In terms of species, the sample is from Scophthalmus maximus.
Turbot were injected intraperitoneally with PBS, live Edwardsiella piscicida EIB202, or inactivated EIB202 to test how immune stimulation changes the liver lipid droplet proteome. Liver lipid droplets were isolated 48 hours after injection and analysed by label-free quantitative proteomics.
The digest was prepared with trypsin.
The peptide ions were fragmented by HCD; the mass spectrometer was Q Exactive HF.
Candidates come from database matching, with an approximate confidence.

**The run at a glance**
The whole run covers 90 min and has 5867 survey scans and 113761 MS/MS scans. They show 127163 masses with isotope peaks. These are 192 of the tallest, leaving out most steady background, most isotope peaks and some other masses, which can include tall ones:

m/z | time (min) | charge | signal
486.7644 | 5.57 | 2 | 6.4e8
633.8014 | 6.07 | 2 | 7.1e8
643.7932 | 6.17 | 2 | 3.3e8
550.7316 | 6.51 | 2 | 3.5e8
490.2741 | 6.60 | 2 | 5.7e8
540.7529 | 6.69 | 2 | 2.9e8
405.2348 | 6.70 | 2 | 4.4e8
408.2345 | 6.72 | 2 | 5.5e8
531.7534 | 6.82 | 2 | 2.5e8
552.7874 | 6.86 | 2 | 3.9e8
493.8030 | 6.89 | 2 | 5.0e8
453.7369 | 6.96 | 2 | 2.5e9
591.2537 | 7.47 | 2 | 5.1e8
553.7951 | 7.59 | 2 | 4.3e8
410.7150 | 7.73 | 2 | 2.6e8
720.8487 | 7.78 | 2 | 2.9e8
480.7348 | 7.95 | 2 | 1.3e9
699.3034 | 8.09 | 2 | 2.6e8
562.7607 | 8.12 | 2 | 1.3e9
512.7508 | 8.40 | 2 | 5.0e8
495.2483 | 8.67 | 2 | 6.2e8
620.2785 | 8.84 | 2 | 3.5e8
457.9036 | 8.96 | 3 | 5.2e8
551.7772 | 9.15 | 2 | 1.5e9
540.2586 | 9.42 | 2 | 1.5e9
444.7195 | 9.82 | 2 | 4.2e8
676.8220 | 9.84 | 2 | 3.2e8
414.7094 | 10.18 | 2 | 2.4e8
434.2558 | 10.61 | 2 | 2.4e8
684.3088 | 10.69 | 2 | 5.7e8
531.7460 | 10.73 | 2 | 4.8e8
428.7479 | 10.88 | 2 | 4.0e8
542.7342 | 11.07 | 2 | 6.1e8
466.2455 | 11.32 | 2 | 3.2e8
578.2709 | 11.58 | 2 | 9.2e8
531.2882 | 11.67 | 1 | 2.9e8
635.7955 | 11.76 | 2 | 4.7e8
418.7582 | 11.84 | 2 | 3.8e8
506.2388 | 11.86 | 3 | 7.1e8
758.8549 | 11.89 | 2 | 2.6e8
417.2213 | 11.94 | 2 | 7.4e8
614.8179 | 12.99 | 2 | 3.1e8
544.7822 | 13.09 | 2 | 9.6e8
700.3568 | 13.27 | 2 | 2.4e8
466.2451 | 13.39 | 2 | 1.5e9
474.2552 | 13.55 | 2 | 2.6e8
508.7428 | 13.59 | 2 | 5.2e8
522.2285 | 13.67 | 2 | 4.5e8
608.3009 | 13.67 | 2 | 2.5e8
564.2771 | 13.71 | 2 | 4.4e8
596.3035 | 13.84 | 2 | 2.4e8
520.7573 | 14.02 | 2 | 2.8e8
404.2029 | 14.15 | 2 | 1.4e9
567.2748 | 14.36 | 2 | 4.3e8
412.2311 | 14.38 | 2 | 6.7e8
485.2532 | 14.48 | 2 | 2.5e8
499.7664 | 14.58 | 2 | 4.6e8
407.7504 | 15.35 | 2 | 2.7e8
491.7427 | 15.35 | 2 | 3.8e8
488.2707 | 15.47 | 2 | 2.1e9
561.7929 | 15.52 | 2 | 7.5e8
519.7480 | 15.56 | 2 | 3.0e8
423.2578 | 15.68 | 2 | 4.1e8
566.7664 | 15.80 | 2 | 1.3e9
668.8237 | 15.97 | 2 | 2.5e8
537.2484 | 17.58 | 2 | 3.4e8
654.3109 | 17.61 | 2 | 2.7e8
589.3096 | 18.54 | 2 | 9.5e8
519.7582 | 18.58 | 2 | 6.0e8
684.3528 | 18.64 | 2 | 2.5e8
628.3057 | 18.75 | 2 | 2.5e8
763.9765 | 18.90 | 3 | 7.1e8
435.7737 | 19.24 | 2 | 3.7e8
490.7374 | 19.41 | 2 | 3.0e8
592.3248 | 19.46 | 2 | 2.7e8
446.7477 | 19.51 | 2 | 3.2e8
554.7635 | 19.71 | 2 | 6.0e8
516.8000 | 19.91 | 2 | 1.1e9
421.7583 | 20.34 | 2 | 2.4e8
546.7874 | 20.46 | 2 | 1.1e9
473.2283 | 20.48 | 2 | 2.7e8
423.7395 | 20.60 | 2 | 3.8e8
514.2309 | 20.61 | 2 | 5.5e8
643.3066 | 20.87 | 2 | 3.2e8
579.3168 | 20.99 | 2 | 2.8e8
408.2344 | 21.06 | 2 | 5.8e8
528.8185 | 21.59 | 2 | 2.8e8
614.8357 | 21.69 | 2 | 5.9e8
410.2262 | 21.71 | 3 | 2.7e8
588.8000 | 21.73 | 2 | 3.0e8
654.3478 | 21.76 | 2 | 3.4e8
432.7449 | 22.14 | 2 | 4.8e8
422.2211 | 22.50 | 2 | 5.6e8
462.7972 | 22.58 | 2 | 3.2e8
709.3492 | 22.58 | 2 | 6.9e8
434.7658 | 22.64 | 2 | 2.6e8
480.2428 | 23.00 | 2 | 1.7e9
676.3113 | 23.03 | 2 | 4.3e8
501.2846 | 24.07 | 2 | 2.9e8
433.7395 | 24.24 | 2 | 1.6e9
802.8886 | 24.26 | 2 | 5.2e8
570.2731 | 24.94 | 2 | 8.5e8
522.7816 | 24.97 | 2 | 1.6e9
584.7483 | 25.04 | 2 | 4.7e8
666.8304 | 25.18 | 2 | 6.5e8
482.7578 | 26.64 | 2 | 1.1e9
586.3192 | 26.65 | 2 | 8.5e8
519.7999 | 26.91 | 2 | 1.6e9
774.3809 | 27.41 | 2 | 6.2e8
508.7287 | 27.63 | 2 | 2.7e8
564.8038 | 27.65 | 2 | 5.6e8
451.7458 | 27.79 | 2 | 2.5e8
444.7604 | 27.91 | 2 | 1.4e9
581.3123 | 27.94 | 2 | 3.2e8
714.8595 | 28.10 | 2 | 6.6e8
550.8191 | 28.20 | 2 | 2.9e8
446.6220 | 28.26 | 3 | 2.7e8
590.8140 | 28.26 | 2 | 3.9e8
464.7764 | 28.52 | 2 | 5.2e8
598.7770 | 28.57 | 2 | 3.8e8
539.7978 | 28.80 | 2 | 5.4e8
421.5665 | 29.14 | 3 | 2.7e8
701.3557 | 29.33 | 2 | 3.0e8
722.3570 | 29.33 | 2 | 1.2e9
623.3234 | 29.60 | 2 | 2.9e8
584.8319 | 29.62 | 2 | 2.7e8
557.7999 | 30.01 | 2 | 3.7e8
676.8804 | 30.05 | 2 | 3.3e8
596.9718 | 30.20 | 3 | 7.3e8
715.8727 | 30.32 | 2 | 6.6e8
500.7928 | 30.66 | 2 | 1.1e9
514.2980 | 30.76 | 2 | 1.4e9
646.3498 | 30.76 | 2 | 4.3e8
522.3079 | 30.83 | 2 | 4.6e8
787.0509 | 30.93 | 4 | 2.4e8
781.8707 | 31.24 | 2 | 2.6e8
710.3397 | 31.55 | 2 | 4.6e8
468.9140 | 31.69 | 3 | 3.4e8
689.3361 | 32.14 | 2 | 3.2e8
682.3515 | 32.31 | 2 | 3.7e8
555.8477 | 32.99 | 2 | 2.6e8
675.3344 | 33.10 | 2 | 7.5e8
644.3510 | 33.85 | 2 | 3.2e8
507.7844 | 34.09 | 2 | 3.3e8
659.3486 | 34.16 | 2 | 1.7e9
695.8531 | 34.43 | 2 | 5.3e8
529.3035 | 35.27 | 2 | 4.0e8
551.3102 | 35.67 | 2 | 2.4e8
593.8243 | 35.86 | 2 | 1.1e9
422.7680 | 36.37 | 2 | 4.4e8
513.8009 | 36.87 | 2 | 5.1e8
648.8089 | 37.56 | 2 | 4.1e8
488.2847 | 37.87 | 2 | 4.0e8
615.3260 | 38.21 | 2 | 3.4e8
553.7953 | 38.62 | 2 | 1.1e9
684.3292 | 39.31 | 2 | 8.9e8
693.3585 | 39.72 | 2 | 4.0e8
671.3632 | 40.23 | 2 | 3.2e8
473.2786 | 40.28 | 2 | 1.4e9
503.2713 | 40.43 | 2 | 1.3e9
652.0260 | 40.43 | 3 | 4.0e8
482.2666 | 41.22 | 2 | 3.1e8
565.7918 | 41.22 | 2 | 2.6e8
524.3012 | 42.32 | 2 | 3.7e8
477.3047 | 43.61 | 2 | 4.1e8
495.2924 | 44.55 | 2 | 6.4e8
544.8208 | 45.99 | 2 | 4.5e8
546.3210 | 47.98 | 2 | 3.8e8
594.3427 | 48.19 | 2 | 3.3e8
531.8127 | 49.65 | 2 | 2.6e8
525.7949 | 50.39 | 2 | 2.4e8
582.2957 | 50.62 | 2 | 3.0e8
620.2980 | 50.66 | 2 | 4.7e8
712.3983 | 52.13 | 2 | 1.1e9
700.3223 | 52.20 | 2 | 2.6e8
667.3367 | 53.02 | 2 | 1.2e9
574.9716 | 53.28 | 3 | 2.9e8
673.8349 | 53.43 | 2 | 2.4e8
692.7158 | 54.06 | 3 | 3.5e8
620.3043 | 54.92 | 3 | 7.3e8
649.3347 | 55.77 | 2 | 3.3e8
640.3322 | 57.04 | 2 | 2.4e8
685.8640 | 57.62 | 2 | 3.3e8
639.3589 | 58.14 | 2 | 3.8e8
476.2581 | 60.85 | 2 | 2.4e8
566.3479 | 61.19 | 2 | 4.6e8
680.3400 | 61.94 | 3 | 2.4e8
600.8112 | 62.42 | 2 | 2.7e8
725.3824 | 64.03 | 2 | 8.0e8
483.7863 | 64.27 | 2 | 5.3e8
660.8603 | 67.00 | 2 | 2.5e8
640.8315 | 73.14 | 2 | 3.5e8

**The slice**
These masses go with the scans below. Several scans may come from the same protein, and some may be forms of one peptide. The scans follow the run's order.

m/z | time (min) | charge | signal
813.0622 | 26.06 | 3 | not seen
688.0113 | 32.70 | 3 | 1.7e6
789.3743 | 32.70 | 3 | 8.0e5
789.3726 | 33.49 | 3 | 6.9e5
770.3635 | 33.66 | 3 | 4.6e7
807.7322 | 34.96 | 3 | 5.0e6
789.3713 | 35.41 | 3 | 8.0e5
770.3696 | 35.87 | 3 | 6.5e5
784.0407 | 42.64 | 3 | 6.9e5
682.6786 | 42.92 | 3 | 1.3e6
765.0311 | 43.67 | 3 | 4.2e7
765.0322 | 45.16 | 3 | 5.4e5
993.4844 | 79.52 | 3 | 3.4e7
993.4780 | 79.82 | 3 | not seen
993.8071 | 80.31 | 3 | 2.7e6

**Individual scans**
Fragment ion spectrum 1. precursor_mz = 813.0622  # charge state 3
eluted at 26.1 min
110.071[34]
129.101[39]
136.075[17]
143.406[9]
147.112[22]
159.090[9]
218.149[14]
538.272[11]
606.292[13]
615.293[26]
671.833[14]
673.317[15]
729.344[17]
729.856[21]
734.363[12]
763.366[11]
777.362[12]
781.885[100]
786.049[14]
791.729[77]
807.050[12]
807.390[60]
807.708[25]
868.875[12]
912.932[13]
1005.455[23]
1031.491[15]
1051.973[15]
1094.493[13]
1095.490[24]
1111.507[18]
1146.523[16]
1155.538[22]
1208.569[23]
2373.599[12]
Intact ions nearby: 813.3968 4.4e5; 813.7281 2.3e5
Ions assigned: y1 = 147.11 | y2 = 218.15 | y7 = 734.36 | y10 = 1095.49 | y11 = 1208.57 | y12(2+) = 673.32 | y19(2+) = 1031.49 | y20(2+) = 1111.51 | b7 = 777.36 | b11(2+) = 615.29 | b12(2+) = 671.83 | b13(2+) = 729.34 | y1-18 = 129.10 | y21-17(2+) = 1146.52 | b11-18(2+) = 606.29 | b19-18(2+) = 1051.97 | prec-18(3+) = 807.05 | prec-17(3+) = 807.39 | Imm-H = 110.07
Shortlist:
* KSC(+57.02)SSNLLTTHLDVM(+15.99)SQDSVAK	90%
From: Dehydrogenase/reductase 9 (DHRS9, A0A2U9AVC4)

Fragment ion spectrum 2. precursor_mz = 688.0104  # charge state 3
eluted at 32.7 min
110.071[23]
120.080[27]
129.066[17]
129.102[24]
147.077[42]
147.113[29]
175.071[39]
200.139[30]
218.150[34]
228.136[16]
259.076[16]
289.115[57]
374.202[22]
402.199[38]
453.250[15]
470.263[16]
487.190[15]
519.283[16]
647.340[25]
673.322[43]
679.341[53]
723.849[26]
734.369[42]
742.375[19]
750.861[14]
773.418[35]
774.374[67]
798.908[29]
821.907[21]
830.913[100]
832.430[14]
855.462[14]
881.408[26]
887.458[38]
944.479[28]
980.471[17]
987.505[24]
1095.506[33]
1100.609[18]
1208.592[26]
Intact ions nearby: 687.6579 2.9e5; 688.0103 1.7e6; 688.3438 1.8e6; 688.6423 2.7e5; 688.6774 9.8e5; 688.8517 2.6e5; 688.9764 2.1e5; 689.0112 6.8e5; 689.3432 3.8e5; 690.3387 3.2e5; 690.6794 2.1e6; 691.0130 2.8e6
Against scan 1, the neutral mass is about 375.16 Da lighter. Shared peaks include that scan's y1, y2, y7, y10, y11 and y12(2+). Shifted by that mass: that scan's b7 to 402.20 (b4 here).
Ions assigned: y1 = 147.11 | y2 = 218.15 | y5 = 519.28 | y6 = 647.34 | y7 = 734.37 | y8 = 881.41 | y9 = 980.47 | y10 = 1095.51 | y11 = 1208.59 | y12(2+) = 673.32 | y13(2+) = 723.85 | y14(2+) = 774.37 | y15(2+) = 830.91 | y16(2+) = 887.46 | y17(2+) = 944.48 | b2 = 175.07 | b3 = 289.12 | b4 = 402.20 | y1-18 = 129.10 | y2-18 = 200.14 | y14-64(2+) = 742.38 | y15-18(2+) = 821.91 | y16-64(2+) = 855.46 | a2 = 147.08 | a4 = 374.20 | internal NL = 228.14 | Imm-H = 110.07
Shortlist:
* SSNLLTTHLDVM(+15.99)SQDSVAK	99%
From: Dehydrogenase/reductase 9 (DHRS9, A0A2U9AVC4)

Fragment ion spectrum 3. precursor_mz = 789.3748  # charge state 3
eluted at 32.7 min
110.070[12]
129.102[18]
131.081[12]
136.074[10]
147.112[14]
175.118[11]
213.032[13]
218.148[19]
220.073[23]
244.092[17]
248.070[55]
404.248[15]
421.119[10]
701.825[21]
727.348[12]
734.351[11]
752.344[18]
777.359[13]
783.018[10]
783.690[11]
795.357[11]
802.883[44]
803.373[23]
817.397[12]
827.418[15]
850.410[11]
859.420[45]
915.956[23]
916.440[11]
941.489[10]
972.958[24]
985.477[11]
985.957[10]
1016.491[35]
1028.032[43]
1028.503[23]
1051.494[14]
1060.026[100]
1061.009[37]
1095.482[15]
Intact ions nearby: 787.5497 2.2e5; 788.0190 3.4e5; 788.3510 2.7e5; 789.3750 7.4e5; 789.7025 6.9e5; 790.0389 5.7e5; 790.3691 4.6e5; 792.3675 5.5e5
Relative to scan 1, the neutral mass is about 71.06 Da lighter. Recurring here: that scan's y1, y2 and y10.
Ions assigned: y1 = 147.11 | y2 = 218.15 | y4 = 404.25 | y10 = 1095.48 | y12(2+) = 701.83 | y13(2+) = 752.34 | y14(2+) = 802.88 | y15(2+) = 859.42 | y16(2+) = 915.96 | y18(2+) = 1016.49 | y19(2+) = 1060.03 | b2 = 248.07 | y1-18 = 129.10 | y8-64 = 817.40 | y15-64(2+) = 827.42 | y15-18(2+) = 850.41 | y19-17(2+) = 1051.49 | b13-18(2+) = 734.35 | a2 = 220.07 | prec-17(3+) = 783.69 | internal QD = 244.09 | Imm-H = 110.07
Shortlist:
* SC(+57.02)SSNLLTTH(+57.02)LDVM(+15.99)SQDSVAK	70%
From: Dehydrogenase/reductase 9 (DHRS9, A0A2U9AVC4), if the peptide is right

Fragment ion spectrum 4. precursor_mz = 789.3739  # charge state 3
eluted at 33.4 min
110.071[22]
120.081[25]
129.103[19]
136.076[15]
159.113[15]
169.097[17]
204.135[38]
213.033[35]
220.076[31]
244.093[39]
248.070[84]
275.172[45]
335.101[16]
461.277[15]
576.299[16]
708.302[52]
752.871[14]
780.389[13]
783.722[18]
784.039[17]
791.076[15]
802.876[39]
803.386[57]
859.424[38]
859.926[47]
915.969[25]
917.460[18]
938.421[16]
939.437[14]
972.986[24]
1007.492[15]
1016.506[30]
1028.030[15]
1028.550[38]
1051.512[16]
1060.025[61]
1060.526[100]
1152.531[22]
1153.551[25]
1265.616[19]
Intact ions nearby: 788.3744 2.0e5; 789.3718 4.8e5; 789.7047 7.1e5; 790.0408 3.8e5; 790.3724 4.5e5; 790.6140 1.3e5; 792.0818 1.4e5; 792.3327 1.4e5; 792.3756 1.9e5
Ions assigned: none made
Shortlist: unknown

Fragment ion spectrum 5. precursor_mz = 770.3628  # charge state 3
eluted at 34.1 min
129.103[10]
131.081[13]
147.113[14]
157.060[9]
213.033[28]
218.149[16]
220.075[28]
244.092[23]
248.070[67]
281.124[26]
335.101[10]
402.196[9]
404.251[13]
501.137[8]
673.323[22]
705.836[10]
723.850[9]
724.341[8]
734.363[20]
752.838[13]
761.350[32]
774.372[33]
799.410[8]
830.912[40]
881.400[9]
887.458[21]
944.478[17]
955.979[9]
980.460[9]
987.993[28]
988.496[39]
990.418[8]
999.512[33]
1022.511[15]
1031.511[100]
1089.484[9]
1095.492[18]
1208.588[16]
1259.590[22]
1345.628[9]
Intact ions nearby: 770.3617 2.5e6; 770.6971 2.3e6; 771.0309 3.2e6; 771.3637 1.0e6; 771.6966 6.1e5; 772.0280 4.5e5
Against scan 1, the neutral mass is about 128.10 Da lighter. The peaks in common include scan 1's y1, y2, y7, y10, y11, y12(2+) and y19(2+).
Ions assigned: y1 = 147.11 | y2 = 218.15 | y4 = 404.25 | y7 = 734.36 | y8 = 881.40 | y9 = 980.46 | y10 = 1095.49 | y11 = 1208.59 | y12 = 1345.63 | y12(2+) = 673.32 | y13(2+) = 723.85 | y14(2+) = 774.37 | y15(2+) = 830.91 | y16(2+) = 887.46 | y17(2+) = 944.48 | y18(2+) = 987.99 | y19(2+) = 1031.51 | b2 = 248.07 | b3 = 335.10 | y1-18 = 129.10 | y19-64(2+) = 999.51 | y19-18(2+) = 1022.51 | b13-18(2+) = 705.84 | a2 = 220.08 | internal QD = 244.09 | internal SSNL = 402.20 | y18(2+) 13C = 988.50
Shortlist:
* SC(+57.02)SSNLLTTHLDVM(+15.99)SQDSVAK	99%
From: Dehydrogenase/reductase 9 (DHRS9, A0A2U9AVC4)

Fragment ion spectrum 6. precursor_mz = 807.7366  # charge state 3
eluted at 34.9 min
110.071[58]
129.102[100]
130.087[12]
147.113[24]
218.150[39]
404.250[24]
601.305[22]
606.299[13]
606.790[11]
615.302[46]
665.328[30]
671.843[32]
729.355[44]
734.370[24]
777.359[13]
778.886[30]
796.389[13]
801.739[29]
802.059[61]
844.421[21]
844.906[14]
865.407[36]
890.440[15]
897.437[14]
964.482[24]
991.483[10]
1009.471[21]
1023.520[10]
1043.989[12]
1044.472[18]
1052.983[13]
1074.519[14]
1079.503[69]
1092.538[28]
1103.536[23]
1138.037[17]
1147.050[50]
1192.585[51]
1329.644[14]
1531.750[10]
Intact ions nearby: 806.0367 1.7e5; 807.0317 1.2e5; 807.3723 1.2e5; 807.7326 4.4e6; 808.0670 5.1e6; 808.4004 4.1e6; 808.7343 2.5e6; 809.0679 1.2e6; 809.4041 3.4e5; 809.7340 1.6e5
Compared with scan 1, the neutral mass is about 15.98 Da lighter. Recurring here: scan 1's b7, b11(2+), b12(2+), b13(2+), y1, y2 and y7. Moved by the same mass, divided by the ion's charge: scan 1's y10 to 1079.50, y11 to 1192.59, y12(2+) to 665.33, y19(2+) to 1023.52, y20(2+) to 1103.54.
Ions assigned: y1 = 147.11 | y2 = 218.15 | y4 = 404.25 | y7 = 734.37 | y8 = 865.41 | y9 = 964.48 | y10 = 1079.50 | y11 = 1192.59 | y12 = 1329.64 | y12(2+) = 665.33 | y14 = 1531.75 | y19(2+) = 1023.52 | y20(2+) = 1103.54 | y21(2+) = 1147.05 | b7 = 777.36 | b8 = 890.44 | b9 = 991.48 | b10 = 1092.54 | b11(2+) = 615.30 | b12(2+) = 671.84 | b13(2+) = 729.36 | b14(2+) = 778.89 | b15(2+) = 844.42 | b18(2+) = 1009.47 | b19(2+) = 1052.98 | b21(2+) = 1138.04 | y1-18 = 129.10 | y1-17 = 130.09 | b10-18 = 1074.52 | b11-18(2+) = 606.30 | b11-17(2+) = 606.79 | b19-18(2+) = 1043.99 | b19-17(2+) = 1044.47 | prec-18(3+) = 801.74 | prec-17(3+) = 802.06 | Imm-H = 110.07
Shortlist:
* KSC(+57.02)SSNLLTTHLDVMSQDSVAK	90%
From: Dehydrogenase/reductase 9 (DHRS9, A0A2U9AVC4)

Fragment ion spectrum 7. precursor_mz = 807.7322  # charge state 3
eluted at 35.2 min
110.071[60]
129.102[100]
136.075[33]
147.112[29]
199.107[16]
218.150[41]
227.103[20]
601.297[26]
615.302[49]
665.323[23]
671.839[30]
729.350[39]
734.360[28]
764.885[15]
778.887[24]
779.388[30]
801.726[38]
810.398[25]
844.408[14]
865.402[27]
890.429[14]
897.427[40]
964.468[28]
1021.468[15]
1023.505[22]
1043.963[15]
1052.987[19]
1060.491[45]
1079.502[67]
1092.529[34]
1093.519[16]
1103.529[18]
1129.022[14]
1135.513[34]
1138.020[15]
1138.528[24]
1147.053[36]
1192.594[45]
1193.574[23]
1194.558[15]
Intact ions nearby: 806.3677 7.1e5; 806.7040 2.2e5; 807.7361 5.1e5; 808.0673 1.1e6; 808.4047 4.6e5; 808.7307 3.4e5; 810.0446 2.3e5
The same precursor as scan 6 and at about the same time. Shared peaks include that scan's y8, y9, y10, y11, y12(2+), y19(2+), y20(2+) and y21(2+).
Ions assigned: y1 = 147.11 | y2 = 218.15 | y7 = 734.36 | y8 = 865.40 | y9 = 964.47 | y10 = 1079.50 | y11 = 1192.59 | y12(2+) = 665.32 | y19(2+) = 1023.51 | y20(2+) = 1103.53 | y21(2+) = 1147.05 | b8 = 890.43 | b10 = 1092.53 | b11(2+) = 615.30 | b12(2+) = 671.84 | b13(2+) = 729.35 | b14(2+) = 778.89 | b15(2+) = 844.41 | b19(2+) = 1052.99 | b21(2+) = 1138.02 | y1-18 = 129.10 | y21-17(2+) = 1138.53 | b2-17 = 199.11 | b19-18(2+) = 1043.96 | b20-18(2+) = 1093.52 | b21-18(2+) = 1129.02 | prec-18(3+) = 801.73 | Imm-H = 110.07 | b14(2+) 13C = 779.39
Shortlist:
* KSC(+57.02)SSNLLTTHLDVMSQDSVAK	99%
From: Dehydrogenase/reductase 9 (DHRS9, A0A2U9AVC4)

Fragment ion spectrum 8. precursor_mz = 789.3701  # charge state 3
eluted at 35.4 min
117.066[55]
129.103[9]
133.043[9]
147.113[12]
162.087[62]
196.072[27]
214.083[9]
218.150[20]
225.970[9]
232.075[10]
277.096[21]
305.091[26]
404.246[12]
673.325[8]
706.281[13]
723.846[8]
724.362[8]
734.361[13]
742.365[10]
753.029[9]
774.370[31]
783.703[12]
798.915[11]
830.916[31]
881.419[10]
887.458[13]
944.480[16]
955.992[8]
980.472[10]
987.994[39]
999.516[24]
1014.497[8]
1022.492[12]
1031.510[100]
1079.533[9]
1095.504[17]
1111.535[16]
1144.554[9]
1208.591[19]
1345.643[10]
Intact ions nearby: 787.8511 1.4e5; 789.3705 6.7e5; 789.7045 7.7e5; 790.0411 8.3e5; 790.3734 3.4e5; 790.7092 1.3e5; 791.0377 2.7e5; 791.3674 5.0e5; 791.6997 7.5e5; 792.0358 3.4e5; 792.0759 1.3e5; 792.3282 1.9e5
Compared with scan 5, the neutral mass is about 57.02 Da heavier. Recurring here: scan 5's y12(2+), y13(2+), y14(2+), y15(2+), y16(2+), y17(2+), y18(2+) and y19(2+). Moved by the same mass: that scan's b2 to 305.09.
Ions assigned: y1 = 147.11 | y2 = 218.15 | y4 = 404.25 | y7 = 734.36 | y9 = 980.47 | y10 = 1095.50 | y11 = 1208.59 | y12 = 1345.64 | y12(2+) = 673.33 | y13(2+) = 723.85 | y14(2+) = 774.37 | y15(2+) = 830.92 | y16(2+) = 887.46 | y17(2+) = 944.48 | y18(2+) = 987.99 | y19(2+) = 1031.51 | y20(2+) = 1111.54 | b2 = 305.09 | b6 = 706.28 | y1-18 = 129.10 | y15-64(2+) = 798.92 | y18-64(2+) = 955.99 | y19-64(2+) = 999.52 | y19-18(2+) = 1022.49 | y20-64(2+) = 1079.53 | a1 = 117.07 | a2 = 277.10 | prec-17(3+) = 783.70 | Imm-C(cam) = 133.04
Shortlist:
* (+57.02)-SC(+57.02)SSNLLTTHLDVM(+15.99)SQDSVAK	80%
From: Dehydrogenase/reductase 9 (DHRS9, A0A2U9AVC4), if the peptide is right

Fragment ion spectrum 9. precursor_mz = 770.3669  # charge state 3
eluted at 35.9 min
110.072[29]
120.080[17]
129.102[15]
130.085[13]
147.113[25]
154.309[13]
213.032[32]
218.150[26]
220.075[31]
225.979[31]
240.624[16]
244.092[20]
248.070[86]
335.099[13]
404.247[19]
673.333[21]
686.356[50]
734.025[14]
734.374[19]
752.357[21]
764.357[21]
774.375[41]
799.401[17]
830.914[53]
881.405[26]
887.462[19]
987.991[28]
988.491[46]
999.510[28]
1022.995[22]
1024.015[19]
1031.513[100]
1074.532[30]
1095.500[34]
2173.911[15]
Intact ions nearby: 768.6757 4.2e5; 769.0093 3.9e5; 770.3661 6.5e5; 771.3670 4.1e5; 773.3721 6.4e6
The same precursor as scan 5, but 2 min later. The peaks in common include that scan's y8, y10, y12(2+), y14(2+), y15(2+), y16(2+), y18(2+) and y19(2+).
Ions assigned: y1 = 147.11 | y2 = 218.15 | y4 = 404.25 | y7 = 734.37 | y8 = 881.41 | y10 = 1095.50 | y12(2+) = 673.33 | y14(2+) = 774.38 | y15(2+) = 830.91 | y16(2+) = 887.46 | y18(2+) = 987.99 | y19(2+) = 1031.51 | b2 = 248.07 | b3 = 335.10 | y1-18 = 129.10 | y1-17 = 130.09 | y19-64(2+) = 999.51 | y19-17(2+) = 1023.00 | a2 = 220.08 | prec-18(3+) = 764.36 | internal QD = 244.09 | Imm-H = 110.07 | y18(2+) 13C = 988.49
Shortlist:
* SC(+57.02)SSNLLTTHLDVM(+15.99)SQDSVAK	99%
From: Dehydrogenase/reductase 9 (DHRS9, A0A2U9AVC4)

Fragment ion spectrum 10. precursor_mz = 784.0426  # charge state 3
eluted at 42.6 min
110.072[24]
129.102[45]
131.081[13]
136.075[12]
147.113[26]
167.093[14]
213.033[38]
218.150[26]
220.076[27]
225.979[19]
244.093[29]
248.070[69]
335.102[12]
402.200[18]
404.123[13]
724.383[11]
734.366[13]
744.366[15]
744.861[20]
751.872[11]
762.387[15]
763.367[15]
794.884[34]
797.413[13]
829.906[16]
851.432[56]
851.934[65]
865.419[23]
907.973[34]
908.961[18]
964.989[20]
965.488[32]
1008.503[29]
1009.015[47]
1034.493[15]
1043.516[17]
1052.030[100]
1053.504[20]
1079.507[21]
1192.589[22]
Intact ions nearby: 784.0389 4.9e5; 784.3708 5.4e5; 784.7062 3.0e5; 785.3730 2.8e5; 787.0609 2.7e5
Relative to scan 9, the neutral mass is about 41.03 Da heavier. The peaks in common include that scan's b2, b3, y1, y2 and y7. Moved by the same mass, divided by the ion's charge: scan 9's y14(2+) to 794.88, y15(2+) to 851.43, y16(2+) to 907.97, y18(2+) to 1008.50, y19(2+) to 1052.03.
Ions assigned: y1 = 147.11 | y2 = 218.15 | y7 = 734.37 | y8 = 865.42 | y10 = 1079.51 | y11 = 1192.59 | y13(2+) = 744.37 | y14(2+) = 794.88 | y15(2+) = 851.43 | y16(2+) = 907.97 | y17(2+) = 964.99 | y18(2+) = 1008.50 | y19(2+) = 1052.03 | b2 = 248.07 | b3 = 335.10 | y1-18 = 129.10 | y19-17(2+) = 1043.52 | b4-18 = 404.12 | a2 = 220.08 | internal QD = 244.09 | internal SSNL = 402.20 | Imm-H = 110.07 | y13(2+) 13C = 744.86 | y15(2+) 13C = 851.93 | y17(2+) 13C = 965.49
Shortlist:
* SC(+57.02)SSNLLTTH(+57.02)LDVMSQDSVAK	75%
From: Dehydrogenase/reductase 9 (DHRS9, A0A2U9AVC4), if the peptide is right

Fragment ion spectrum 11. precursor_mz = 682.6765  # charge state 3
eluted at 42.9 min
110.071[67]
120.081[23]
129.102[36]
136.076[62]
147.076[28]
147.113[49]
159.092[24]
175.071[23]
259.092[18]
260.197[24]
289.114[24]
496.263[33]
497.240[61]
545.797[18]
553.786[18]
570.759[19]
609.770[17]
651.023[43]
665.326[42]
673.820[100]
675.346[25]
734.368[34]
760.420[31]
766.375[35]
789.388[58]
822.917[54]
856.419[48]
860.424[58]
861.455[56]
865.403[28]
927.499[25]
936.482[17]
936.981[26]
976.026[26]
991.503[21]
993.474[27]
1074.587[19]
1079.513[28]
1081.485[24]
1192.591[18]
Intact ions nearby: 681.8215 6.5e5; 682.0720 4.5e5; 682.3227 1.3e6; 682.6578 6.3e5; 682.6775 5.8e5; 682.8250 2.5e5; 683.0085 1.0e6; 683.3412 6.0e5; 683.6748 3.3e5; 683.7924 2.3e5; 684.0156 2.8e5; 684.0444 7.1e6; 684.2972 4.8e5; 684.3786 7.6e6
Relative to scan 2, the neutral mass is about 16.00 Da lighter. Recurring here: that scan's b2, b3, y1 and y7. Shifted by that mass, divided by the ion's charge: scan 2's y8 to 865.40, y10 to 1079.51, y11 to 1192.59, y12(2+) to 665.33, y14(2+) to 766.38.
Ions assigned: y1 = 147.11 | y7 = 734.37 | y8 = 865.40 | y10 = 1079.51 | y11 = 1192.59 | y12(2+) = 665.33 | y14(2+) = 766.38 | y15(2+) = 822.92 | y17(2+) = 936.48 | b2 = 175.07 | b3 = 289.11 | y1-18 = 129.10 | a2 = 147.08 | Imm-H = 110.07 | y17(2+) 13C = 936.98
Shortlist:
* SSNLLTTHLDVMSQDSVAK	99%
From: Dehydrogenase/reductase 9 (DHRS9, A0A2U9AVC4)

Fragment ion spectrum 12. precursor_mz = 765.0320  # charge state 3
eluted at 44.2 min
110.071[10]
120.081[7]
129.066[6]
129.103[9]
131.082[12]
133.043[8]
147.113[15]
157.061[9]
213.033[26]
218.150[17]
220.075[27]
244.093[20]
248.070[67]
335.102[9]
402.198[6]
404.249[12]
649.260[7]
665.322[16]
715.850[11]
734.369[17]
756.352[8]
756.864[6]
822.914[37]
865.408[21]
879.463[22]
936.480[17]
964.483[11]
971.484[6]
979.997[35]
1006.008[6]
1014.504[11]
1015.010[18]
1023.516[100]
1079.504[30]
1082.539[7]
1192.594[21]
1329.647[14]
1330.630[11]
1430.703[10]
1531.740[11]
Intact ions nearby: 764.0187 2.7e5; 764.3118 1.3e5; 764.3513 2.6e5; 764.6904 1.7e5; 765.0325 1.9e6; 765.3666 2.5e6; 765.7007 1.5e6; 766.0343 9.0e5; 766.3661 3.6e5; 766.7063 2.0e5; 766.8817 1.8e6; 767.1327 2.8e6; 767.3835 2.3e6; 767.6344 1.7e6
Against scan 5, this peptide measures about 15.99 Da lighter. Recurring here: scan 5's b2, b3, y1, y2, y4 and y7. Moved by the same mass: that scan's y8 to 865.41, y9 to 964.48, y10 to 1079.50, y11 to 1192.59, y12 to 1329.65.
Ions assigned: y1 = 147.11 | y2 = 218.15 | y4 = 404.25 | y7 = 734.37 | y8 = 865.41 | y9 = 964.48 | y10 = 1079.50 | y11 = 1192.59 | y12 = 1329.65 | y12(2+) = 665.32 | y13 = 1430.70 | y13(2+) = 715.85 | y14 = 1531.74 | y15(2+) = 822.91 | y16(2+) = 879.46 | y17(2+) = 936.48 | y18(2+) = 980.00 | y19(2+) = 1023.52 | b2 = 248.07 | b3 = 335.10 | b6 = 649.26 | y1-18 = 129.10 | y18-17(2+) = 971.48 | y19-18(2+) = 1014.50 | y19-17(2+) = 1015.01 | a2 = 220.08 | internal QD = 244.09 | internal SSNL = 402.20 | Imm-H = 110.07 | Imm-C(cam) = 133.04
Shortlist:
* SC(+57.02)SSNLLTTHLDVMSQDSVAK	99%
From: Dehydrogenase/reductase 9 (DHRS9, A0A2U9AVC4)

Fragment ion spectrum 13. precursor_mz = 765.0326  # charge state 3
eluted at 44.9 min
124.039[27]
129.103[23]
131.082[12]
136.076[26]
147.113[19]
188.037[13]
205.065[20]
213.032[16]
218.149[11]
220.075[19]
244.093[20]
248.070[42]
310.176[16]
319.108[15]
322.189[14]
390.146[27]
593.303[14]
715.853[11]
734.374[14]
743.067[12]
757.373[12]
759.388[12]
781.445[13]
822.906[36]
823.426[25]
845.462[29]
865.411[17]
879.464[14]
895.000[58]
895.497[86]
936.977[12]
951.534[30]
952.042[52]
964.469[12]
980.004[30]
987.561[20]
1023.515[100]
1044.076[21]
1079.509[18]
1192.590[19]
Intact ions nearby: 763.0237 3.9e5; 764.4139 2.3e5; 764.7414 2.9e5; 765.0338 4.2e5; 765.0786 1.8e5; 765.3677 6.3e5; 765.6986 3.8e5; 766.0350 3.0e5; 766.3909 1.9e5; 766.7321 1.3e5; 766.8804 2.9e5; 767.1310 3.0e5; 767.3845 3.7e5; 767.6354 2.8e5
The same precursor as scan 12. The peaks in common include that scan's y9, y10, y11, y13(2+), y15(2+), y16(2+), y18(2+) and y19(2+).
Ions assigned: y1 = 147.11 | y2 = 218.15 | y7 = 734.37 | y8 = 865.41 | y9 = 964.47 | y10 = 1079.51 | y11 = 1192.59 | y13(2+) = 715.85 | y15(2+) = 822.91 | y16(2+) = 879.46 | y18(2+) = 980.00 | y19(2+) = 1023.52 | b2 = 248.07 | y1-18 = 129.10 | y14-18(2+) = 757.37 | a2 = 220.08
Shortlist:
* SC(+57.02)SSNLLTTHLDVMSQDSVAK	99%
From: Dehydrogenase/reductase 9 (DHRS9, A0A2U9AVC4)

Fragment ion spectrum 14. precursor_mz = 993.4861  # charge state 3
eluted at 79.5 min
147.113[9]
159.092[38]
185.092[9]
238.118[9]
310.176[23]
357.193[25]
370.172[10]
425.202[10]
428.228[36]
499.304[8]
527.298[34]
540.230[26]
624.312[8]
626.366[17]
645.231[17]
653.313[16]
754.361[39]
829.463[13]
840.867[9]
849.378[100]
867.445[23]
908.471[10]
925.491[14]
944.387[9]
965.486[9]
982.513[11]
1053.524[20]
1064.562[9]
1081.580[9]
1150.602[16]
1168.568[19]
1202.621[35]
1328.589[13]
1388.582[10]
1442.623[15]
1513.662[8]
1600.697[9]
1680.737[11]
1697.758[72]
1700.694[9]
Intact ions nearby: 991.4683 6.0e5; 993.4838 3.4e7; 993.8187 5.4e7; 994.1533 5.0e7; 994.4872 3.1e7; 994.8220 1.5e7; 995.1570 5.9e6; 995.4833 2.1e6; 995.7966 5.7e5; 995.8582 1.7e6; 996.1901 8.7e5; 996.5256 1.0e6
Ions assigned: y1 = 147.11 | y2 = 310.18 | y3 = 425.20 | y4 = 540.23 | y5 = 653.31 | y6 = 754.36 | y7 = 867.45 | y8 = 1053.52 | y10 = 1328.59 | y11 = 1442.62 | y12 = 1513.66 | y13 = 1600.70 | y14 = 1697.76 | y14(2+) = 849.38 | b3 = 357.19 | b4 = 428.23 | b5 = 527.30 | b6 = 626.37 | b9 = 925.49 | b10 = 982.51 | b11 = 1081.58 | y14-17 = 1680.74 | y14-17(2+) = 840.87 | b9-17 = 908.47 | b10-17 = 965.49 | b11-17 = 1064.56 | b12-18 = 1150.60 | a5 = 499.30 | internal PS = 185.09 | internal PSAN = 370.17 | internal PSANC(+57.02)D = 645.23 | Imm-W = 159.09
Shortlist:
* GLWAVVNNAGVSIPSANC(+57.02)DWLTIDDYK	99%
From: Dehydrogenase/reductase 9 (DHRS9, A0A2U9AVC4)

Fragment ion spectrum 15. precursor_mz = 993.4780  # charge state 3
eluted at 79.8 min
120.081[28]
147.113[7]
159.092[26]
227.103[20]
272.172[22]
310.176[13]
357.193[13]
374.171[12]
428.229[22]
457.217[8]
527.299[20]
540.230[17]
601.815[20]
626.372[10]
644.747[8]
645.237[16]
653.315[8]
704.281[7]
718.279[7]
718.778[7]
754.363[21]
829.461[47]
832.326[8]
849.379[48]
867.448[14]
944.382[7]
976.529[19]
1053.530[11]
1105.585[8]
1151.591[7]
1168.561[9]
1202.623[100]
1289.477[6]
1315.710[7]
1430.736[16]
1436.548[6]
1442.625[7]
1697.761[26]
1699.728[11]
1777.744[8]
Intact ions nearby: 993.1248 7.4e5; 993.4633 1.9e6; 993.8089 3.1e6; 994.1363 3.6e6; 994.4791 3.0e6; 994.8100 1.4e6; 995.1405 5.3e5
The same precursor as scan 14 and at about the same time. Recurring here: scan 14's y4, y5, y6, y7, y8, y11, y14 and y14(2+).
Ions assigned: y1 = 147.11 | y2 = 310.18 | y4 = 540.23 | y5 = 653.32 | y6 = 754.36 | y7 = 867.45 | y8 = 1053.53 | y9 = 1168.56 | y11 = 1442.63 | y14 = 1697.76 | y14(2+) = 849.38 | b3 = 357.19 | b4 = 428.23 | b5 = 527.30 | b6 = 626.37 | b12-17 = 1151.59 | Imm-W = 159.09
Shortlist:
* GLWAVVNNAGVSIPSANC(+57.02)DWLTIDDYK	90%
From: Dehydrogenase/reductase 9 (DHRS9, A0A2U9AVC4)

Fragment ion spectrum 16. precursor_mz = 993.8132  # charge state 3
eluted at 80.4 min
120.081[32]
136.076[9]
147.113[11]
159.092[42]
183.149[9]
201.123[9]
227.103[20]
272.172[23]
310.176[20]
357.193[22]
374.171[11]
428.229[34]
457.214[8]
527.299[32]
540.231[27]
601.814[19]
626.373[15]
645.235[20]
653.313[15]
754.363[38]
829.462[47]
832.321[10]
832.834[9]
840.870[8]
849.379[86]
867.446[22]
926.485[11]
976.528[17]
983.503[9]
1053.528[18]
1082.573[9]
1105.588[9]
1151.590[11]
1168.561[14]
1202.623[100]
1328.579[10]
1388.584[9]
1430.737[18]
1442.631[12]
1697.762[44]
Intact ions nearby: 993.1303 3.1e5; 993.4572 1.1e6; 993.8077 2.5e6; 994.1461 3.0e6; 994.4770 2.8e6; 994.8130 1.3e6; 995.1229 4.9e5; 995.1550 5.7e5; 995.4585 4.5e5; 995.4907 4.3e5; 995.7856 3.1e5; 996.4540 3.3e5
Compared with scan 14, the neutral mass is about 0.98 Da heavier. Recurring here: scan 14's y5, y6, y7, y8, y10, y11, y14 and y14(2+). Shifted by that mass: that scan's b9 to 926.49, b10 to 983.50, b11 to 1082.57.
Ions assigned: y1 = 147.11 | y2 = 310.18 | y4 = 540.23 | y5 = 653.31 | y6 = 754.36 | y7 = 867.45 | y8 = 1053.53 | y9 = 1168.56 | y10 = 1328.58 | y11 = 1442.63 | y14 = 1697.76 | y14(2+) = 849.38 | b3 = 357.19 | b4 = 428.23 | b5 = 527.30 | b6 = 626.37 | b9 = 926.49 | b10 = 983.50 | b11 = 1082.57 | y14-17(2+) = 840.87 | b12-18 = 1151.59 | internal SI = 201.12 | internal PSANC(+57.02)D = 645.24 | Imm-Y = 136.08 | Imm-W = 159.09
Shortlist:
* GLWAVVNN(+0.98)AGVSIPSANC(+57.02)DWLTIDDYK	50%
* GLWAVVN(+0.98)NAGVSIPSANC(+57.02)DWLTIDDYK	45%
Too few site-determining ions to place the modification firmly.
From: Dehydrogenase/reductase 9 (DHRS9, A0A2U9AVC4)

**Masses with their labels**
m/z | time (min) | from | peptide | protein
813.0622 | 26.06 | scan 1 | KSC(+57.02)SSNLLTTHLDVM(+15.99)SQDSVAK | DHRS9
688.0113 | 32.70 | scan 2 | SSNLLTTHLDVM(+15.99)SQDSVAK | DHRS9
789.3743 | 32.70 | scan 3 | SC(+57.02)SSNLLTTH(+57.02)LDVM(+15.99)SQDSVAK (uncertain) | DHRS9, if the peptide is right
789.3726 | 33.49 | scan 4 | not assigned | -
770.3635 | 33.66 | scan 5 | SC(+57.02)SSNLLTTHLDVM(+15.99)SQDSVAK | DHRS9
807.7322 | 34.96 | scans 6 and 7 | KSC(+57.02)SSNLLTTHLDVMSQDSVAK | DHRS9
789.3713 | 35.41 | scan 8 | (+57.02)-SC(+57.02)SSNLLTTHLDVM(+15.99)SQDSVAK (uncertain) | DHRS9, if the peptide is right
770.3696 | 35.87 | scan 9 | SC(+57.02)SSNLLTTHLDVM(+15.99)SQDSVAK | DHRS9
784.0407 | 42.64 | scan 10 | SC(+57.02)SSNLLTTH(+57.02)LDVMSQDSVAK (uncertain) | DHRS9, if the peptide is right
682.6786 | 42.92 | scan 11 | SSNLLTTHLDVMSQDSVAK | DHRS9
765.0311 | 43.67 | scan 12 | SC(+57.02)SSNLLTTHLDVMSQDSVAK | DHRS9
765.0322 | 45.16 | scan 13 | SC(+57.02)SSNLLTTHLDVMSQDSVAK | DHRS9
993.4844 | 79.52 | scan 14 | GLWAVVNNAGVSIPSANC(+57.02)DWLTIDDYK | DHRS9
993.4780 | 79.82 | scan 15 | GLWAVVNNAGVSIPSANC(+57.02)DWLTIDDYK | DHRS9
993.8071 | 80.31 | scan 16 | GLWAVVNN(+0.98)AGVSIPSANC(+57.02)DWLTIDDYK (site uncertain) | DHRS9

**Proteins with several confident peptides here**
- Scans 1, 2, 5, 6, 7, 9, 11, 12, 13, 14, 15 and 16: 4 peptides of Dehydrogenase/reductase 9 (DHRS9, A0A2U9AVC4). These scans cover residues 71-92 and 105-131 of its 318 residues. Scans 3, 8 and 10 may belong here too.